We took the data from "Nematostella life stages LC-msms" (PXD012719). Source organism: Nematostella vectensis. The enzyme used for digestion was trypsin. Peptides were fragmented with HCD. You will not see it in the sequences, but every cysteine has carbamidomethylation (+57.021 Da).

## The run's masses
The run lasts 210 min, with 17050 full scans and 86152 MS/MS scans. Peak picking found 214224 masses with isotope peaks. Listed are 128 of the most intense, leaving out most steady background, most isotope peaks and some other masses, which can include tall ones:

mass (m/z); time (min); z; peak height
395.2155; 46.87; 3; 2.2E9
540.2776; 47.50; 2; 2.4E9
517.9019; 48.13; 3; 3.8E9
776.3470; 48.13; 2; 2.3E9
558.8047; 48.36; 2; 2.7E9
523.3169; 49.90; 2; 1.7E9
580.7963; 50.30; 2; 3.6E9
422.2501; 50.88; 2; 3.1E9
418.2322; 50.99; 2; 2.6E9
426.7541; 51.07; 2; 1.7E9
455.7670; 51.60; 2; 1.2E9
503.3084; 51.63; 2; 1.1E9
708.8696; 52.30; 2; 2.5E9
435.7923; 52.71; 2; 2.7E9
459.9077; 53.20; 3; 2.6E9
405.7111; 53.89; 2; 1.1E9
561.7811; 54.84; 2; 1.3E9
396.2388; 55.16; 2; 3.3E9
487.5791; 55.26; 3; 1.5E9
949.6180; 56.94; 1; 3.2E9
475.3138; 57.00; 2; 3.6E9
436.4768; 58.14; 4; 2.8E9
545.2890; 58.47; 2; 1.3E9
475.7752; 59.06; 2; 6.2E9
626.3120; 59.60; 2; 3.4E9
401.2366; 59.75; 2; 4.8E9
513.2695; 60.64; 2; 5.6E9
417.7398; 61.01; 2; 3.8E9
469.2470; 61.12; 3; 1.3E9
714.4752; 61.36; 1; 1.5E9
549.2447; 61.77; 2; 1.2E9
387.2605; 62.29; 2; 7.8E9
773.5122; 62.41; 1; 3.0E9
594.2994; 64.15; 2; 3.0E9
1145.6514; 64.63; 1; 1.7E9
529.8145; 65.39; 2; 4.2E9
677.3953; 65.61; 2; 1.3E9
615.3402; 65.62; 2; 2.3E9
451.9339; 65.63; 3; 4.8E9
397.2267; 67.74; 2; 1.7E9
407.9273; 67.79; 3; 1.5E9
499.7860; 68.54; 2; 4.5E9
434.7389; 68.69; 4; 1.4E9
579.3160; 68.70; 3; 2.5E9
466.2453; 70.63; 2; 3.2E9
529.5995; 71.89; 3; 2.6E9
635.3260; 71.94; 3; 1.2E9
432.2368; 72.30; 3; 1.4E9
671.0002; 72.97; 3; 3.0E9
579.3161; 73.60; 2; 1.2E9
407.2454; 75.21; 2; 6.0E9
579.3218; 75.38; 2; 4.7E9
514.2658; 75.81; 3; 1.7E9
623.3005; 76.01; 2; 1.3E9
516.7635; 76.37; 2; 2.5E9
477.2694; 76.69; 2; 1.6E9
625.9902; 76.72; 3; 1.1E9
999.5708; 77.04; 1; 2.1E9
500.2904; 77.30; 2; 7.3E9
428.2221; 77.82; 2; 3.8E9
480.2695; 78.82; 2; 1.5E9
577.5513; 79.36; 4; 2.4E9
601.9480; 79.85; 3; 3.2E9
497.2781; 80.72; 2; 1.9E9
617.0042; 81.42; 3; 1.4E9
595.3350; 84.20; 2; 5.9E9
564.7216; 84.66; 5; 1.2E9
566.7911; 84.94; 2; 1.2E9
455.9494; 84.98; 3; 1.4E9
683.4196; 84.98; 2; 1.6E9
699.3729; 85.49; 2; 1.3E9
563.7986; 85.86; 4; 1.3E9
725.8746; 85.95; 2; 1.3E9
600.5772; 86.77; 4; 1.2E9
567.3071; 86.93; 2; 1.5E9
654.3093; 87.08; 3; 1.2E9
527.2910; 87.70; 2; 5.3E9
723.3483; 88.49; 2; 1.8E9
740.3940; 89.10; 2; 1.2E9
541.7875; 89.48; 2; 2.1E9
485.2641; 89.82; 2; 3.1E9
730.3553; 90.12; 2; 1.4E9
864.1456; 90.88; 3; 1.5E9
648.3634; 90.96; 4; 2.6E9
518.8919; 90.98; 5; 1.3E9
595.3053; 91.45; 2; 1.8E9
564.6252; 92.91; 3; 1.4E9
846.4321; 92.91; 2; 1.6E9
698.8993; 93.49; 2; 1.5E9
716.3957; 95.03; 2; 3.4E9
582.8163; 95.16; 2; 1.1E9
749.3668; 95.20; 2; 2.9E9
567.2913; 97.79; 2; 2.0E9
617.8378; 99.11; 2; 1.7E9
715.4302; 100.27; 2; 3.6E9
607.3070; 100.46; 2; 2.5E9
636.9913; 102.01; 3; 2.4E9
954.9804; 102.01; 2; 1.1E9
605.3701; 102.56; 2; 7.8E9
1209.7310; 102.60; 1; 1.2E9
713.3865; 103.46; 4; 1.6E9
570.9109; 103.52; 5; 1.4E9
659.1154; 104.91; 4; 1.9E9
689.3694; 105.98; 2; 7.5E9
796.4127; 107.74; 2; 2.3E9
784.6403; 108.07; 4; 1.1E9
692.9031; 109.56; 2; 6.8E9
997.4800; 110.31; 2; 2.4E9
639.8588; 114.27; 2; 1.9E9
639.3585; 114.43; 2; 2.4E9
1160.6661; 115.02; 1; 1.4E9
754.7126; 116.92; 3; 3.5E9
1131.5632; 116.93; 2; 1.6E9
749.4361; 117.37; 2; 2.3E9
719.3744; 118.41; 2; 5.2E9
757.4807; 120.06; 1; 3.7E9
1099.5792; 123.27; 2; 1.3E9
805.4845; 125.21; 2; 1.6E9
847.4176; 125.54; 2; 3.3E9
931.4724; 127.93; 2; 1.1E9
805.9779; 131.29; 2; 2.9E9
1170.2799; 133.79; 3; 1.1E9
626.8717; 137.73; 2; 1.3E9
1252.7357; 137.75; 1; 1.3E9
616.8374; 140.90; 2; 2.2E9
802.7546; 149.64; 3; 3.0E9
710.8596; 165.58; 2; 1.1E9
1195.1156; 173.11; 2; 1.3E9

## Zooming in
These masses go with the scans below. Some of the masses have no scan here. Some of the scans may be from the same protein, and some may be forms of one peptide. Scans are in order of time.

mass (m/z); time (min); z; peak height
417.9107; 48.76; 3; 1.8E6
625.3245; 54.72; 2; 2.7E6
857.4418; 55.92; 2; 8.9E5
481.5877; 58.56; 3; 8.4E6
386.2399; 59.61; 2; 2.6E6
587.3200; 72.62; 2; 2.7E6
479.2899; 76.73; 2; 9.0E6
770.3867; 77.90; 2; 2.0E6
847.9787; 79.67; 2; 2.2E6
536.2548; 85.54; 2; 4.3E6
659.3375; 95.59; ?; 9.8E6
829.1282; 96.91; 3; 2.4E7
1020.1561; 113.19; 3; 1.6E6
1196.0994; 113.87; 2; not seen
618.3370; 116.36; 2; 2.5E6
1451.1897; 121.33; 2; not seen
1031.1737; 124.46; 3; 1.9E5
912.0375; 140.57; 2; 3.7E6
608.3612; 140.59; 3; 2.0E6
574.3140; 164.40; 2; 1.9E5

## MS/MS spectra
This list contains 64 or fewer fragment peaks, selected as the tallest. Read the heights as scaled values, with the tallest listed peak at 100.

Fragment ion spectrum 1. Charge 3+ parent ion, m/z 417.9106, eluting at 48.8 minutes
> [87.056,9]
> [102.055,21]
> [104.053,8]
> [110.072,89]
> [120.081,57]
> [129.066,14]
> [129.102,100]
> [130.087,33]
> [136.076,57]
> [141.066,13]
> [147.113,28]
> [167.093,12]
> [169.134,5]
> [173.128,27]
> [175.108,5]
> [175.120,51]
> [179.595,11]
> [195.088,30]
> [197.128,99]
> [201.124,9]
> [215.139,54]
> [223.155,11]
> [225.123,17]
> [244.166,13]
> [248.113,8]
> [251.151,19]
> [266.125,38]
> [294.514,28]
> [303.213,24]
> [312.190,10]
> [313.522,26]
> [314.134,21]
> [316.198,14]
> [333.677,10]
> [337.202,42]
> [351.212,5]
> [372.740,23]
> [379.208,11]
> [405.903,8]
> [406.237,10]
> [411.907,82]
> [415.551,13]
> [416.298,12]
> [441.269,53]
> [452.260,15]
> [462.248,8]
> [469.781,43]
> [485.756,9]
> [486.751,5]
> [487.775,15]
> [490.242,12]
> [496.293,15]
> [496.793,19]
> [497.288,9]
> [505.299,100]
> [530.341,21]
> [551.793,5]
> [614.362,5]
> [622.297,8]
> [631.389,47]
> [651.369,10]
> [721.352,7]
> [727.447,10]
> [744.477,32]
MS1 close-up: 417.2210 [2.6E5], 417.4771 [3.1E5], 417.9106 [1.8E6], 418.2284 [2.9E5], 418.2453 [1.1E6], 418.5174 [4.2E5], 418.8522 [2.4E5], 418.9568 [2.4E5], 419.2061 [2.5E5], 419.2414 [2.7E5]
Peaks accounted for:
175.12,y1
303.21,y2
416.30,y3
530.34,y4
631.39,y5
316.20,y5++
744.48,y6
372.74,y6++
441.27,y7++
469.78,y8++
313.52,y8+++
505.30,y9++
337.20,y9+++
614.36,y5-NH3
727.45,y6-NH3
496.29,y9-H2O++
225.12,b2-H2O
490.24,b5-H2O
102.06,a1
215.14,a2
411.91,precursor-H2O+++
129.07,AG internal
167.09,GH-CO internal
195.09,GH internal
223.16,HL-CO internal
251.15,HL internal
266.13,AGH internal
379.21,LAGH internal
87.06,immonium N
110.07,immonium H
Possible sequences:
1) ELAGHLTNLKR - almost certain
Source protein: Ferritin (NEMVEDRAFT_v1g235103, A7S8I6)

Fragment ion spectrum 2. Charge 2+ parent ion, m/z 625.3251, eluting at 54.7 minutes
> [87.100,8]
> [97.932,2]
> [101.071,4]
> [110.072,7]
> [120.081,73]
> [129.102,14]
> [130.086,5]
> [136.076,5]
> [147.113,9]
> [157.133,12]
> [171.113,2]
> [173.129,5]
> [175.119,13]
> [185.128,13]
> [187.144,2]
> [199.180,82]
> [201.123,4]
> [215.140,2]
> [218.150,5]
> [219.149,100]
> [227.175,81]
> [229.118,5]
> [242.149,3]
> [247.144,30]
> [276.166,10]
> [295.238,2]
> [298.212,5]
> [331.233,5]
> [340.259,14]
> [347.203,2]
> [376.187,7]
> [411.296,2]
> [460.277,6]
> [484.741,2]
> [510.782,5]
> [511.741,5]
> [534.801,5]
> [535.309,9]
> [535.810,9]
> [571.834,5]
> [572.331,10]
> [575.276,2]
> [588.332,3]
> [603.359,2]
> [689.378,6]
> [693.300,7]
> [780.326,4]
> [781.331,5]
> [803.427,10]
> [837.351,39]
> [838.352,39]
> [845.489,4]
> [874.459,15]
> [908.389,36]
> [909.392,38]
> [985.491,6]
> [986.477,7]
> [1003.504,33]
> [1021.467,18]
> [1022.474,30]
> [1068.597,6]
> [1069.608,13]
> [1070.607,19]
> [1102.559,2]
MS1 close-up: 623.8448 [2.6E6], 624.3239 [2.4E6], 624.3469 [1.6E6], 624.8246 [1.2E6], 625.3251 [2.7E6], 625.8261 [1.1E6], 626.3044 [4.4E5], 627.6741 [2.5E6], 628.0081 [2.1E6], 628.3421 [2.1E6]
Peaks accounted for:
147.11,y1
218.15,y2
331.23,y3
460.28,y4
588.33,y5
689.38,y6
803.43,y7
874.46,y8
1003.50,y9
1102.56,y10
247.14,b2
376.19,b3
129.10,y1-H2O
130.09,y1-NH3
201.12,y2-NH3
985.49,y9-H2O
986.48,y9-NH3
219.15,a2
101.07,immonium Q
120.08,immonium F
Possible sequences:
1) FVEANTQELAK - almost certain
Source protein: Ars2/serrate-like protein (NEMVEDRAFT_v1g239938, A7RQB5)

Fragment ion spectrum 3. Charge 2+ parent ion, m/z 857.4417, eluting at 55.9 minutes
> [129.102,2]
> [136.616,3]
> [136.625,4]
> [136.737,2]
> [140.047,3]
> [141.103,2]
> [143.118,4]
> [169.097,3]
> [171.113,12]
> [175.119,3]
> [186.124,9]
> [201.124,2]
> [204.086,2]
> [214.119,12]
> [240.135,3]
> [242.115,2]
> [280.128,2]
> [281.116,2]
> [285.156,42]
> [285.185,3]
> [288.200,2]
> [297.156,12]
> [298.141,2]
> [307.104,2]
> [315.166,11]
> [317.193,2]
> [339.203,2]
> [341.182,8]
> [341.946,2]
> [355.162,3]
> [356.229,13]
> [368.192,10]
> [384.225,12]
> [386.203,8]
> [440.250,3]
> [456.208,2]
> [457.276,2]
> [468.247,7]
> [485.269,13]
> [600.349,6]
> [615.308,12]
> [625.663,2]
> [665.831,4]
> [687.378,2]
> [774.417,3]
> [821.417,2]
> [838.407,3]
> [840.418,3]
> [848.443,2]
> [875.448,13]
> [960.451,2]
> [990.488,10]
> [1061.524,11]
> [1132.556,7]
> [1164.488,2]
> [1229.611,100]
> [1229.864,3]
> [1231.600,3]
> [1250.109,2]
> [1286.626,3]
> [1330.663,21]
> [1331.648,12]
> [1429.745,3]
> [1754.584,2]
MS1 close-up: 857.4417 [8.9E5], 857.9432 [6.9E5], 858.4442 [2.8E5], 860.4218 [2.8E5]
Peaks accounted for:
175.12,y1
317.19,y3
600.35,y6
687.38,y7
774.42,y8
875.45,y9
990.49,y10
1061.52,y11
1132.56,y12
1229.61,y13
615.31,y13++
1330.66,y14
665.83,y14++
1429.75,y15
171.11,b2
285.16,b3
384.23,b4
485.27,b5
468.25,b5-NH3
821.42,b9-H2O
143.12,a2
356.23,a4
457.28,a5
848.44,precursor-H2O++
141.10,PA-CO internal
169.10,PA internal
186.12,VN-CO internal
201.12,VT internal
214.12,VN internal
240.14,PAA internal
297.16,NVT-H2O internal
315.17,NVT internal
341.18,TPAA internal
355.16,PAAD internal
456.21,PAADT internal
Possible sequences:
1) AVNVTPAADTSSPSVAAR - almost certain
Source protein: PH domain-containing protein (NEMVEDRAFT_v1g240155, A7RRG1)

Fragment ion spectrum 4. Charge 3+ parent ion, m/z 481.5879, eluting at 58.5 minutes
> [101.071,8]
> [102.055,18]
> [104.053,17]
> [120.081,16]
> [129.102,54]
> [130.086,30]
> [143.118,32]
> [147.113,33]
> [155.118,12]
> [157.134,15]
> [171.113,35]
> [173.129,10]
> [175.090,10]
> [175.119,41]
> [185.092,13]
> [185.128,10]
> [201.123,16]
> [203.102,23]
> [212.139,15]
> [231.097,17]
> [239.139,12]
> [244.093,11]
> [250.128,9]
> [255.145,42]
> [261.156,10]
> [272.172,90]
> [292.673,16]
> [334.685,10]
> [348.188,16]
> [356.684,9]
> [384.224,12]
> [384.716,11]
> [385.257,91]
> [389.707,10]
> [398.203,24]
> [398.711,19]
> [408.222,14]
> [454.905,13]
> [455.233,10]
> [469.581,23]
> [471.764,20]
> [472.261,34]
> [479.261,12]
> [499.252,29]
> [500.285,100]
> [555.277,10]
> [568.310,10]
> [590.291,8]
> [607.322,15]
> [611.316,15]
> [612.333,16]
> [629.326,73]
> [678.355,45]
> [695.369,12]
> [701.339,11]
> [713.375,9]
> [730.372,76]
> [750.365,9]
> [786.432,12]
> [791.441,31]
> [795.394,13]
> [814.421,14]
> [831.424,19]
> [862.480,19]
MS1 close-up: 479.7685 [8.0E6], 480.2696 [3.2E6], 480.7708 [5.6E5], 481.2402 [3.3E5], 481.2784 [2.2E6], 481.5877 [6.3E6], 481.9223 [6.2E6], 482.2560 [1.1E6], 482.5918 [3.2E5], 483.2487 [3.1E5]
Peaks accounted for: -
Possible sequences: unassigned
Several fragments fit a peptide of similar m/z: VAIAQAFNK, 2+, precursor 481.28. Ions: y1 147.11, b2 171.11, y2 261.16, y3 408.22, y4 479.26, y5 607.32, y6 678.36, y7 791.44, y8 862.48

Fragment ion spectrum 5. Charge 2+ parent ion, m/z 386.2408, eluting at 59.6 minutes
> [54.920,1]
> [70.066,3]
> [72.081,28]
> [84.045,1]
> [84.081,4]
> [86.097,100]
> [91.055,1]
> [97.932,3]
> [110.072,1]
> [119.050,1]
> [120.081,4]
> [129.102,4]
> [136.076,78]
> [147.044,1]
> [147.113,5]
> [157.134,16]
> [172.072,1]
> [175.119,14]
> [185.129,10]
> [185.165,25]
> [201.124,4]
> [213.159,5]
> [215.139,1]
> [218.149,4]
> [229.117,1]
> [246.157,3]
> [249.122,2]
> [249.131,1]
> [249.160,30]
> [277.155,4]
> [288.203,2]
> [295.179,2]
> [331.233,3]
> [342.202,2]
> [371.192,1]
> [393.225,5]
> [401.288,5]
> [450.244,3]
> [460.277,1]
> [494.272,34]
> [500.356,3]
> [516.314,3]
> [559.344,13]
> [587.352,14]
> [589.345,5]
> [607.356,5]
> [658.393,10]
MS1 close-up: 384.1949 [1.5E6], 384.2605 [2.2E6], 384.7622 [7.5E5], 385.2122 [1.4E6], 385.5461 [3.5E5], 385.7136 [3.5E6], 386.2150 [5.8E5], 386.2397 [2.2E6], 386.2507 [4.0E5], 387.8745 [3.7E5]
Peaks accounted for:
175.12,y1
288.20,y2
401.29,y3
516.31,y4
587.35,y5
658.39,y6
185.13,b2
371.19,b4
157.13,a2
342.20,DLI internal
86.10,immonium L/I
Possible sequences:
1) LAADLIR - almost certain
Source protein: Ars2/serrate-like protein (NEMVEDRAFT_v1g239938, A7RQB5)

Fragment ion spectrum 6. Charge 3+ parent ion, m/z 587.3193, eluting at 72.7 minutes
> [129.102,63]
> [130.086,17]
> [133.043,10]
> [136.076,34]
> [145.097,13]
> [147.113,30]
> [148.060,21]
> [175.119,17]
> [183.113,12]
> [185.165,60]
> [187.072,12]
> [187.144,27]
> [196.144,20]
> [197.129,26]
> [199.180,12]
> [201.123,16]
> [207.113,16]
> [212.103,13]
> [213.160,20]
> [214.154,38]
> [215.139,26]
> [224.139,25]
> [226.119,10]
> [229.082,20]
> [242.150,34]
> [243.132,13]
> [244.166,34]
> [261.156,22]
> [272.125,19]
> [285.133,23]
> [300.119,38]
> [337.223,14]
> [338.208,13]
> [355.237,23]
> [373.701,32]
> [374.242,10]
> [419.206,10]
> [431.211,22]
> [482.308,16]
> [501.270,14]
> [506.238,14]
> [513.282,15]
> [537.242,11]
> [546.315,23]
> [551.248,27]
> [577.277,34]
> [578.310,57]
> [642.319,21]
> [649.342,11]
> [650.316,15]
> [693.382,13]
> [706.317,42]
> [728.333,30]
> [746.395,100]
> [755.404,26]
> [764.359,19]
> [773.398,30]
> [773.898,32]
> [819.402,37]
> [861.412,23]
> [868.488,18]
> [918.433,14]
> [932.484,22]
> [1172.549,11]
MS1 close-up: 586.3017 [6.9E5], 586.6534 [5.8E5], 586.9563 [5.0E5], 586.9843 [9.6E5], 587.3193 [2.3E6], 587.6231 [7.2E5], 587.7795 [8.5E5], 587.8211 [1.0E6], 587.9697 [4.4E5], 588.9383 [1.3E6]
Peaks accounted for:
147.11,y1
261.16,y2
374.24,y3
693.38,y12++
773.40,y13++
213.16,b2
1172.55,b10
129.10,y1-H2O
130.09,y1-NH3
185.17,a2
133.04,immonium C(cam)
773.90,y13++ 13C
Possible sequences:
1) VLCARPNTMELVINK as its M+2 isotope - highly likely
Source protein: PH domain-containing protein (NEMVEDRAFT_v1g240155, A7RRG1)

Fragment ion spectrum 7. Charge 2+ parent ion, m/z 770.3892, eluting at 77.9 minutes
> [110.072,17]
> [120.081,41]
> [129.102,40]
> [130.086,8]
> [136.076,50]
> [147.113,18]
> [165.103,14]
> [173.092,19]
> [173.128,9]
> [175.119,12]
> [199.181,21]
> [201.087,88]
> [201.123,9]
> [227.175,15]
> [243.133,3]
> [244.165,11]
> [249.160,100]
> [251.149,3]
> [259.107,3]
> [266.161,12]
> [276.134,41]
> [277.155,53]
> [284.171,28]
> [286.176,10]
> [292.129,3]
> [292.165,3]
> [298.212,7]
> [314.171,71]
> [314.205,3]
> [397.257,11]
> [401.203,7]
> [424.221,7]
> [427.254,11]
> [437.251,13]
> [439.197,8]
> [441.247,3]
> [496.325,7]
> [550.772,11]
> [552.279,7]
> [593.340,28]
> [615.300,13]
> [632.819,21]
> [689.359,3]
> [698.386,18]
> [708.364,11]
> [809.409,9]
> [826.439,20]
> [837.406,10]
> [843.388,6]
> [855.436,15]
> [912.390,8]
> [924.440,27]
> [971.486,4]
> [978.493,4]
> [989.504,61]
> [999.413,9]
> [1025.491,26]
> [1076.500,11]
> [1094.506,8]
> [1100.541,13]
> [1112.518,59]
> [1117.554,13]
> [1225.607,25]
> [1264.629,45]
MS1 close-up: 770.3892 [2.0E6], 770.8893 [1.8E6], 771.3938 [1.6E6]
Peaks accounted for:
175.12,y1
437.25,y3
593.34,y5
708.36,y6
837.41,y7
924.44,y8
1025.49,y9
1112.52,y10
1225.61,y11
201.09,b2
314.17,b3
427.25,b4
1094.51,y10-H2O
173.09,a2
286.18,a3
314.21,ILS internal
136.08,immonium Y
Possible sequences:
1) AEILSTSEDGVYVR as its M+1 isotope - almost certain
Source protein: Tudor domain-containing protein (NEMVEDRAFT_v1g245679, A7SJJ0)

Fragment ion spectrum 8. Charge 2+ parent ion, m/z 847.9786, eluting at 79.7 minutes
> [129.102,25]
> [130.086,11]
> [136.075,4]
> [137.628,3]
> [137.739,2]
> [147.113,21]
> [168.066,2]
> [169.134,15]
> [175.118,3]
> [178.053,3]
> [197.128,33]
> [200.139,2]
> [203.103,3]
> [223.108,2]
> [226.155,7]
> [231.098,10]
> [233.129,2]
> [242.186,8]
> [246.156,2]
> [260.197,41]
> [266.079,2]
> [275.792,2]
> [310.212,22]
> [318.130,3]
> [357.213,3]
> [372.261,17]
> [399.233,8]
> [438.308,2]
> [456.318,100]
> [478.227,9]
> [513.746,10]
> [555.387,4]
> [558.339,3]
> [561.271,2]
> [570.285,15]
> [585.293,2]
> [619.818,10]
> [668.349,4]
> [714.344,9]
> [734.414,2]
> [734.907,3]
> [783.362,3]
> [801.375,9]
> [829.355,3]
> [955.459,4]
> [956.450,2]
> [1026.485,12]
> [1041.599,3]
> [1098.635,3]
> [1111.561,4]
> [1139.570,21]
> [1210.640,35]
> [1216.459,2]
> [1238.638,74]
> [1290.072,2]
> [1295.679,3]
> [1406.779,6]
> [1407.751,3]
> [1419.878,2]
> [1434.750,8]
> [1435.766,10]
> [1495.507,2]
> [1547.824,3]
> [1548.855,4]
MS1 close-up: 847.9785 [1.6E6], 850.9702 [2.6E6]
Peaks accounted for:
147.11,y1
260.20,y2
456.32,y4
555.39,y5
399.23,b3
585.29,b5
714.34,b6
801.38,b7
478.23,b9++
1026.49,b10
513.75,b10++
1139.57,b11
570.29,b11++
1238.64,b12
619.82,b12++
668.35,b13++
1434.75,b14
129.10,y1-H2O
130.09,y1-NH3
242.19,y2-H2O
438.31,y4-H2O
783.36,b7-H2O
1210.64,a12
169.13,VP-CO internal
197.13,VP internal
310.21,LVP internal
Possible sequences:
1) RIEGEESPGALVPVLK as its M+1 isotope - almost certain
Source protein: U5 small nuclear ribonucleoprotein 40 kDa protein (NEMVEDRAFT_v1g239937, A7RQB4)

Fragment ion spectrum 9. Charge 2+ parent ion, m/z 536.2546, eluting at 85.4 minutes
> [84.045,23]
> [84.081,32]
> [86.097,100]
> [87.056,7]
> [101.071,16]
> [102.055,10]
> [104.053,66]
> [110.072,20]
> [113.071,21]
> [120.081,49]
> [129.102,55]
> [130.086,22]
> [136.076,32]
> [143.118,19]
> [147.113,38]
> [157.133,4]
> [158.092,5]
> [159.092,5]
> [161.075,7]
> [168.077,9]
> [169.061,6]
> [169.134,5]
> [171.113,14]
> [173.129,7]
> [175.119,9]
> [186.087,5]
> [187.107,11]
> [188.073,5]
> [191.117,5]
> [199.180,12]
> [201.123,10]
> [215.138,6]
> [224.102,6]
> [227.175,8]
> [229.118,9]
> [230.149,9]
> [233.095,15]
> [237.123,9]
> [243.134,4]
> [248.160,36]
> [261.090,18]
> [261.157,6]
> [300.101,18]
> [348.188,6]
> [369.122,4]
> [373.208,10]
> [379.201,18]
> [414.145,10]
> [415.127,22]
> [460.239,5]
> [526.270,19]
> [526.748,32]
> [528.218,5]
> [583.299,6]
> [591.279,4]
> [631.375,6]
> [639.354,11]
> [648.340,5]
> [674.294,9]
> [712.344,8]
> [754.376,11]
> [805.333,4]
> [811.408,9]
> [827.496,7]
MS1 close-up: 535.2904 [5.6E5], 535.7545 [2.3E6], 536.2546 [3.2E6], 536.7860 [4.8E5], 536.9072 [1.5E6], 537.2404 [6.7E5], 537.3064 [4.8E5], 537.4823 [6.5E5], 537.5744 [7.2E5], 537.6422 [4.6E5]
Peaks accounted for:
147.11,y1
248.16,y2
379.20,y3
526.27,y4
639.35,y5
754.38,y6
186.09,b2
129.10,y1-H2O
130.09,y1-NH3
230.15,y2-H2O
168.08,b2-H2O
169.06,b2-NH3
300.10,b3-NH3
414.15,b4-H2O
415.13,b4-NH3
674.29,b6-H2O
805.33,b7-H2O
101.07,a1
158.09,a2
526.75,precursor-H2O++
201.12,DL-CO internal
229.12,DL internal
233.10,MT internal
84.05,immonium Q-NH3
84.08,immonium K-NH3
86.10,immonium L/I
104.05,immonium M
120.08,immonium F
Possible sequences:
1) QGMDLFMTK as its M+1 isotope - highly likely
Looks chimeric with: GLTPTGHLPVGLLSGGK, 3+, precursor 535.31. Ions: b2 171.11, y3 261.16, y4 348.19, y7 631.38, y9 827.50

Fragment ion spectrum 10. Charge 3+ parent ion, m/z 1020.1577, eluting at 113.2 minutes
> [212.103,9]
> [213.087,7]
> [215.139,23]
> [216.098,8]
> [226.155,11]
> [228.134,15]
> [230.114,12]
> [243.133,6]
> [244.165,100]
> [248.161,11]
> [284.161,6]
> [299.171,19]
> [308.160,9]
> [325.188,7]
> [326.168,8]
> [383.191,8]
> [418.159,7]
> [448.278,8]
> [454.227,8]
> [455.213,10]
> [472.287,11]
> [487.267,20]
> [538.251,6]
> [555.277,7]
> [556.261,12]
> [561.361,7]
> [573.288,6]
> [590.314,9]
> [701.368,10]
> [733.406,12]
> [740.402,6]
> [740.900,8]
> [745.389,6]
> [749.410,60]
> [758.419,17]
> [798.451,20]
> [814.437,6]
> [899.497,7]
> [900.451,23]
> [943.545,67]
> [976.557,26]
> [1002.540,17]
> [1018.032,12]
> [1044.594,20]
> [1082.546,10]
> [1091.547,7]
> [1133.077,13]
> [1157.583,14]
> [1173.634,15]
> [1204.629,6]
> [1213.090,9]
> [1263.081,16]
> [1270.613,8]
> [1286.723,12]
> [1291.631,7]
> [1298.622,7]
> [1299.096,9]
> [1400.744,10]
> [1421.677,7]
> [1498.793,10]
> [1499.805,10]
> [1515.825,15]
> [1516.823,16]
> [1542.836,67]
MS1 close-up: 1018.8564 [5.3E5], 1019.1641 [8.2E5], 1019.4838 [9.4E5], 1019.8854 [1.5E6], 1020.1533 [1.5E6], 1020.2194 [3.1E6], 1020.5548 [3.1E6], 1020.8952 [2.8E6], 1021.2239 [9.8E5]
Peaks accounted for:
244.17,y2
472.29,y4
814.44,y7
1400.74,y12
1018.03,y18++
1082.55,y19++
1133.08,y20++
1213.09,y21++
1270.61,y22++
1421.68,y25++
215.14,b2
226.16,y2-H2O
228.13,y4-NH3++
284.16,b3-H2O
418.16,STND internal
Possible sequences:
1) TLSTNDCTEGN[Deamidated]TLTFPDKFVLNDLDPK as its M+2 isotope - more likely than not
Source protein: PH domain-containing protein (NEMVEDRAFT_v1g240155, A7RRG1), if the peptide is right

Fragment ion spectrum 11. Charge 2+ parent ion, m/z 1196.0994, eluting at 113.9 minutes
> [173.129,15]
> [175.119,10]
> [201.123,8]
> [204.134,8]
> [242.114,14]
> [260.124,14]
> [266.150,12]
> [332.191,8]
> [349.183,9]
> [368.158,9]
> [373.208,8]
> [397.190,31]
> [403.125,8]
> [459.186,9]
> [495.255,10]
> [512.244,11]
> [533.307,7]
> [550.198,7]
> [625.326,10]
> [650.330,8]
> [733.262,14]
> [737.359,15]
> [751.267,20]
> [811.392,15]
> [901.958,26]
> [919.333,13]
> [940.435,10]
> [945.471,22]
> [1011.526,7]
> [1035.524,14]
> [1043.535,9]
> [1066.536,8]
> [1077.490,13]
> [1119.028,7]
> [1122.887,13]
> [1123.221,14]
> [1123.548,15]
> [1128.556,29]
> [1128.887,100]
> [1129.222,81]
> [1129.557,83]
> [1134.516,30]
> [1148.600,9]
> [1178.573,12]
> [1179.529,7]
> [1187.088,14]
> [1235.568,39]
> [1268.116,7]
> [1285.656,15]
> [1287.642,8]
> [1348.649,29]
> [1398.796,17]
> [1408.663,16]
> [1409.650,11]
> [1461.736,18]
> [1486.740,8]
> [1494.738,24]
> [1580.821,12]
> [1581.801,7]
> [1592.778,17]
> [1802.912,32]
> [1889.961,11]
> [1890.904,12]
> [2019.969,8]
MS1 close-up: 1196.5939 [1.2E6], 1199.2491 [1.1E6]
Peaks accounted for:
175.12,y1
349.18,y3
512.24,y4
625.33,y5
811.39,y7
940.44,y8
1077.49,y9
1134.52,y10
1235.57,y11
1348.65,y12
1461.74,y13
1592.78,y14
1802.91,y16
901.96,y16++
1889.96,y17
945.47,y17++
1066.54,y19++
260.12,b3
373.21,b4
1043.54,b10
242.11,b3-H2O
1187.09,precursor-H2O++
Possible sequences:
1) TSALESPIMLLTGHEGEIYSSR - almost certain
Source protein: U5 small nuclear ribonucleoprotein 40 kDa protein (NEMVEDRAFT_v1g239937, A7RQB4)

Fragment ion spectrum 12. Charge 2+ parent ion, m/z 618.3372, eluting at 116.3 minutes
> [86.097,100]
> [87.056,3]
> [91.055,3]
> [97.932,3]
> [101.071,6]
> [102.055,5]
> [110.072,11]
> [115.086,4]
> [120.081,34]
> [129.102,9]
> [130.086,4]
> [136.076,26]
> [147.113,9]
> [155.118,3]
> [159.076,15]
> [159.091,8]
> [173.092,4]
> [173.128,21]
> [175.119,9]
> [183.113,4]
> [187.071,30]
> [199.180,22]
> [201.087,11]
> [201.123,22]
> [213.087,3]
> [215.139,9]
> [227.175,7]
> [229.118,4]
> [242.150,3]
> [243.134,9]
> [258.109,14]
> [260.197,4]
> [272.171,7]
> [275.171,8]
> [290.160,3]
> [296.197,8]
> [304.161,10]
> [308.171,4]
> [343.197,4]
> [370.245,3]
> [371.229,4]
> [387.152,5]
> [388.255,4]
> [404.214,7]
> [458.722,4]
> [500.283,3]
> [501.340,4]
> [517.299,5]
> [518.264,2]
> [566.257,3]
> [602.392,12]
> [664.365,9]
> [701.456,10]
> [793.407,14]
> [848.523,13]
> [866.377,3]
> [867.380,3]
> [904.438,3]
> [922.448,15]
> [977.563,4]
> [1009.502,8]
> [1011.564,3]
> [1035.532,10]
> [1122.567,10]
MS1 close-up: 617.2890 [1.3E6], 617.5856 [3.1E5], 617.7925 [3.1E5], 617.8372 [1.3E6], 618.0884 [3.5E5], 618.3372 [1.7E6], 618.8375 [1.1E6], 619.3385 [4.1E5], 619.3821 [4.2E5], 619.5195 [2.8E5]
Peaks accounted for:
147.11,y1
260.20,y2
388.26,y3
501.34,y4
602.39,y5
701.46,y6
848.52,y7
977.56,y8
187.07,b2
258.11,b3
387.15,b4
129.10,y1-H2O
130.09,y1-NH3
370.25,y3-H2O
371.23,y3-NH3
159.08,a2
173.09,AE-CO internal
173.13,VT-CO internal
183.11,VT-H2O internal
201.09,AE internal
201.12,VT internal
215.14,TI internal
242.15,IQ internal
343.20,TIQ internal
86.10,immonium L/I
101.07,immonium Q
102.06,immonium E
120.08,immonium F
Possible sequences:
1) DAAEFVTIQLK as its M+1 isotope - highly likely
2) LIDDMVAFALK - less likely
The evidence is split between these peptides.
Source protein: Vitellogenin (NEMVEDRAFT_v1g205229, A7S177)

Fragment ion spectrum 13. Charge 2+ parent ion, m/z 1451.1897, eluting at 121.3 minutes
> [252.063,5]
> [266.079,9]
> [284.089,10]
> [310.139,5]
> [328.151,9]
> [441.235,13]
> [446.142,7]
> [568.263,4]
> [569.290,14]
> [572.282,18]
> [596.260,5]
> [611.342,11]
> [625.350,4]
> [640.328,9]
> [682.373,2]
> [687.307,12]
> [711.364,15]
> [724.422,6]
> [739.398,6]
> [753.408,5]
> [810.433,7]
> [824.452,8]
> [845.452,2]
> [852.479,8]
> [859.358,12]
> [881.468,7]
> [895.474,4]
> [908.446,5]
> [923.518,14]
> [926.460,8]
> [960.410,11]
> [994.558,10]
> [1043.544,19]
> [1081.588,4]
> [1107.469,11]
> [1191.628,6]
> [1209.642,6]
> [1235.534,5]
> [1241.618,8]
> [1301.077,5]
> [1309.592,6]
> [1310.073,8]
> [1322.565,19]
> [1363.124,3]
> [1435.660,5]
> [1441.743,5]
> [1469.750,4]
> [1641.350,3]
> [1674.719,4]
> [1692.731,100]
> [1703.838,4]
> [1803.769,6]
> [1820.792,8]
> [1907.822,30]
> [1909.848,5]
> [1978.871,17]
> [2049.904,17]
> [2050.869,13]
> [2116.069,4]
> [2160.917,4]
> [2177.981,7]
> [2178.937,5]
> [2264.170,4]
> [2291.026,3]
Peaks accounted for:
572.28,y4
687.31,y5
859.36,y7
960.41,y8
1107.47,y9
1235.53,y10
1322.57,y11
1435.66,y12
1692.73,y14
1820.79,y15
1907.82,y16
1978.87,y17
2049.90,y18
2177.98,y19
2291.03,y20
1309.59,y23++
611.34,b6
724.42,b7
852.48,b8
923.52,b9
994.56,b10
1081.59,b11
1209.64,b12
1674.72,y14-H2O
1803.77,y15-NH3
2160.92,y19-NH3
1301.08,y23-NH3++
1191.63,b12-H2O
310.14,PTE-H2O internal
328.15,PTE internal
441.24,LPTE internal
569.29,PTELQ internal
640.33,PTELQA internal
Possible sequences:
1) VALPTELQAASQPCLSQFTGDDSFYR - almost certain
Source protein: Tudor domain-containing protein (NEMVEDRAFT_v1g245679, A7SJJ0)

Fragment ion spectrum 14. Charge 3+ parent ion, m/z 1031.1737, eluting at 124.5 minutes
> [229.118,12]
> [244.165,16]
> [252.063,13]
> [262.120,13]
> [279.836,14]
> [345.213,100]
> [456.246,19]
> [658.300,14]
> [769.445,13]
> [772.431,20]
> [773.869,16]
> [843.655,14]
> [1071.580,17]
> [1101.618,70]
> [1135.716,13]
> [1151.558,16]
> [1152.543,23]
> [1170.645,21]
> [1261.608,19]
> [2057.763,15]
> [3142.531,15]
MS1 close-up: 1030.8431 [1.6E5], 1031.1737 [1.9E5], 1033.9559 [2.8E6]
Peaks accounted for:
345.21,y3
772.43,y6
1071.58,y9
1170.65,y10
658.30,b12++
456.25,y4-NH3
Possible sequences:
1) SSFSASEKEQAYFLSADAVDAIWLQPTK as its M+2 isotope - about even
Source protein: Tudor domain-containing protein (NEMVEDRAFT_v1g245679, A7SJJ0), if the peptide is right

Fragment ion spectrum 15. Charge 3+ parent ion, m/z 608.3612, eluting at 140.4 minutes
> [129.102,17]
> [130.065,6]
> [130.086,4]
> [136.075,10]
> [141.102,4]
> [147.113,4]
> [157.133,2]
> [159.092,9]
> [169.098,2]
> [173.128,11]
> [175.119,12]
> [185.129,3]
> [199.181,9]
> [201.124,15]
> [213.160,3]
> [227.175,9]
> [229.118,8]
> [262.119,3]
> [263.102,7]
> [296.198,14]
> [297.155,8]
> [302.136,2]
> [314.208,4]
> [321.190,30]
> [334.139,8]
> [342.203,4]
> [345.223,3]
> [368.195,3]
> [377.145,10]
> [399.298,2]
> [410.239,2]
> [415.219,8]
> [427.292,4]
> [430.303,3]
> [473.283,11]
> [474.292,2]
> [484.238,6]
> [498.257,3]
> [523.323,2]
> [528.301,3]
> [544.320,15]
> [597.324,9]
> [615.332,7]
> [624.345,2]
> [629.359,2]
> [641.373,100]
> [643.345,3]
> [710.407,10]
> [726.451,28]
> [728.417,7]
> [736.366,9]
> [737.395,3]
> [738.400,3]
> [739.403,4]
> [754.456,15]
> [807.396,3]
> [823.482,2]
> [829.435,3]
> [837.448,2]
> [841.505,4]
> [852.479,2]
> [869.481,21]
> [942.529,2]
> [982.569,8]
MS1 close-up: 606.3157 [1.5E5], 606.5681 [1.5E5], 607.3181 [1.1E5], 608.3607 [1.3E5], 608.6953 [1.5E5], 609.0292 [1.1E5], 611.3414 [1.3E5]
Peaks accounted for:
175.12,y1
345.22,y3
473.28,y4
544.32,y5
641.37,y6
321.19,y6++
754.46,y7
869.48,y8
982.57,y9
201.12,b2
314.21,b3
427.29,b4
728.42,b7
841.51,b8
624.35,y6-NH3
296.20,b3-H2O
710.41,b7-H2O
823.48,b8-H2O
173.13,a2
399.30,a4
141.10,PA-CO internal
169.10,PA internal
199.18,LI-CO internal
213.16,VL internal
227.18,LI internal
229.12,LD internal
297.16,PAQ internal
302.14,SDV internal
342.20,LLD internal
368.20,PAQA internal
410.24,LPAQ internal
415.22,ISDV internal
Possible sequences:
1) LSLISDVLLDLPAQAVR - almost certain
Source protein: Tudor domain-containing protein (NEMVEDRAFT_v1g245679, A7SJJ0)

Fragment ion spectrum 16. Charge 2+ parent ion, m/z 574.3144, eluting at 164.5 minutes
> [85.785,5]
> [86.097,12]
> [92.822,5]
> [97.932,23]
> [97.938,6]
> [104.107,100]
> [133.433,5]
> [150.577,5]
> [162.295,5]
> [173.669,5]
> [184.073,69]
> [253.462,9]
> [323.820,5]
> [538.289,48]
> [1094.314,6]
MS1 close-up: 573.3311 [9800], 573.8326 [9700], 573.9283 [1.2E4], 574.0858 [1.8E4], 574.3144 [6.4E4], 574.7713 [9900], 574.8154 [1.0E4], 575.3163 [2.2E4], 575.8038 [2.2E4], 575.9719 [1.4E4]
Peaks accounted for:
538.29,y4
86.10,immonium L/I
Possible sequences:
1) DPRQIVTYR - about even
Source protein: Ars2/serrate-like protein (NEMVEDRAFT_v1g239938, A7RQB5), if the peptide is right

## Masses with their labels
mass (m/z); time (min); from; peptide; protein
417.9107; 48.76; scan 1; ELAGHLTNLKR; Ferritin (A7S8I6)
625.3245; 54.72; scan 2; FVEANTQELAK; Ars2/serrate-like protein (A7RQB5)
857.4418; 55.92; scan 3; AVNVTPAADTSSPSVAAR; PH domain-containing protein (A7RRG1)
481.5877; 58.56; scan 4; unlabelled; -
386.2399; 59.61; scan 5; LAADLIR; Ars2/serrate-like protein (A7RQB5)
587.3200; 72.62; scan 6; VLCARPNTMELVINK as its M+2 isotope; PH domain-containing protein (A7RRG1)
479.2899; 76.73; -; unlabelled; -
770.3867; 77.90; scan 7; AEILSTSEDGVYVR as its M+1 isotope; Tudor domain-containing protein (A7SJJ0)
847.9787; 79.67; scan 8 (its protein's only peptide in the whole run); RIEGEESPGALVPVLK as its M+1 isotope; U5 small nuclear ribonucleoprotein 40 kDa protein (A7RQB4) (rests on one peptide)
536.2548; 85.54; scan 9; QGMDLFMTK as its M+1 isotope; -
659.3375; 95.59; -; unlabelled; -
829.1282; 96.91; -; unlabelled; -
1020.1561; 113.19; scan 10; TLSTNDCTEGN[Deamidated]TLTFPDKFVLNDLDPK as its M+2 isotope (uncertain); PH domain-containing protein (A7RRG1), if the peptide is right
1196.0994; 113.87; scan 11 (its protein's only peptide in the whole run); TSALESPIMLLTGHEGEIYSSR; U5 small nuclear ribonucleoprotein 40 kDa protein (A7RQB4) (rests on one peptide)
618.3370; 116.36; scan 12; DAAEFVTIQLK as its M+1 isotope; Vitellogenin (A7S177)
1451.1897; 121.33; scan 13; VALPTELQAASQPCLSQFTGDDSFYR; Tudor domain-containing protein (A7SJJ0)
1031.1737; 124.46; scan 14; SSFSASEKEQAYFLSADAVDAIWLQPTK as its M+2 isotope (uncertain); Tudor domain-containing protein (A7SJJ0), if the peptide is right
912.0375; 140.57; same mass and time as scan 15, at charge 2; LSLISDVLLDLPAQAVR; Tudor domain-containing protein (A7SJJ0)
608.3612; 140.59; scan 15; LSLISDVLLDLPAQAVR; Tudor domain-containing protein (A7SJJ0)
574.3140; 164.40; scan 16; DPRQIVTYR (uncertain); Ars2/serrate-like protein (A7RQB5), if the peptide is right

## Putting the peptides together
- Scans 2 and 5: 2 peptides of Ars2/serrate-like protein (NEMVEDRAFT_v1g239938, A7RQB5). These scans cover residues 802-808 and 1002-1012 of its 1177 residues. Scan 16 may belong here too.
- Scans 3 and 6: 2 peptides of PH domain-containing protein (NEMVEDRAFT_v1g240155, A7RRG1). These scans cover residues 180-197 and 930-944 of its 1024 residues. Scan 10 may belong here too.
- Scans 7, 13 and 15: 3 peptides of Tudor domain-containing protein (NEMVEDRAFT_v1g245679, A7SJJ0). These scans cover residues 2284-2309, 2338-2354 and 2903-2916 of its 4037 residues. Scan 14 may belong here too.
- Scans 8 and 11: 2 peptides of U5 small nuclear ribonucleoprotein 40 kDa protein (NEMVEDRAFT_v1g239937, A7RQB4). These scans cover residues 6-21 and 44-65 of its 350 residues.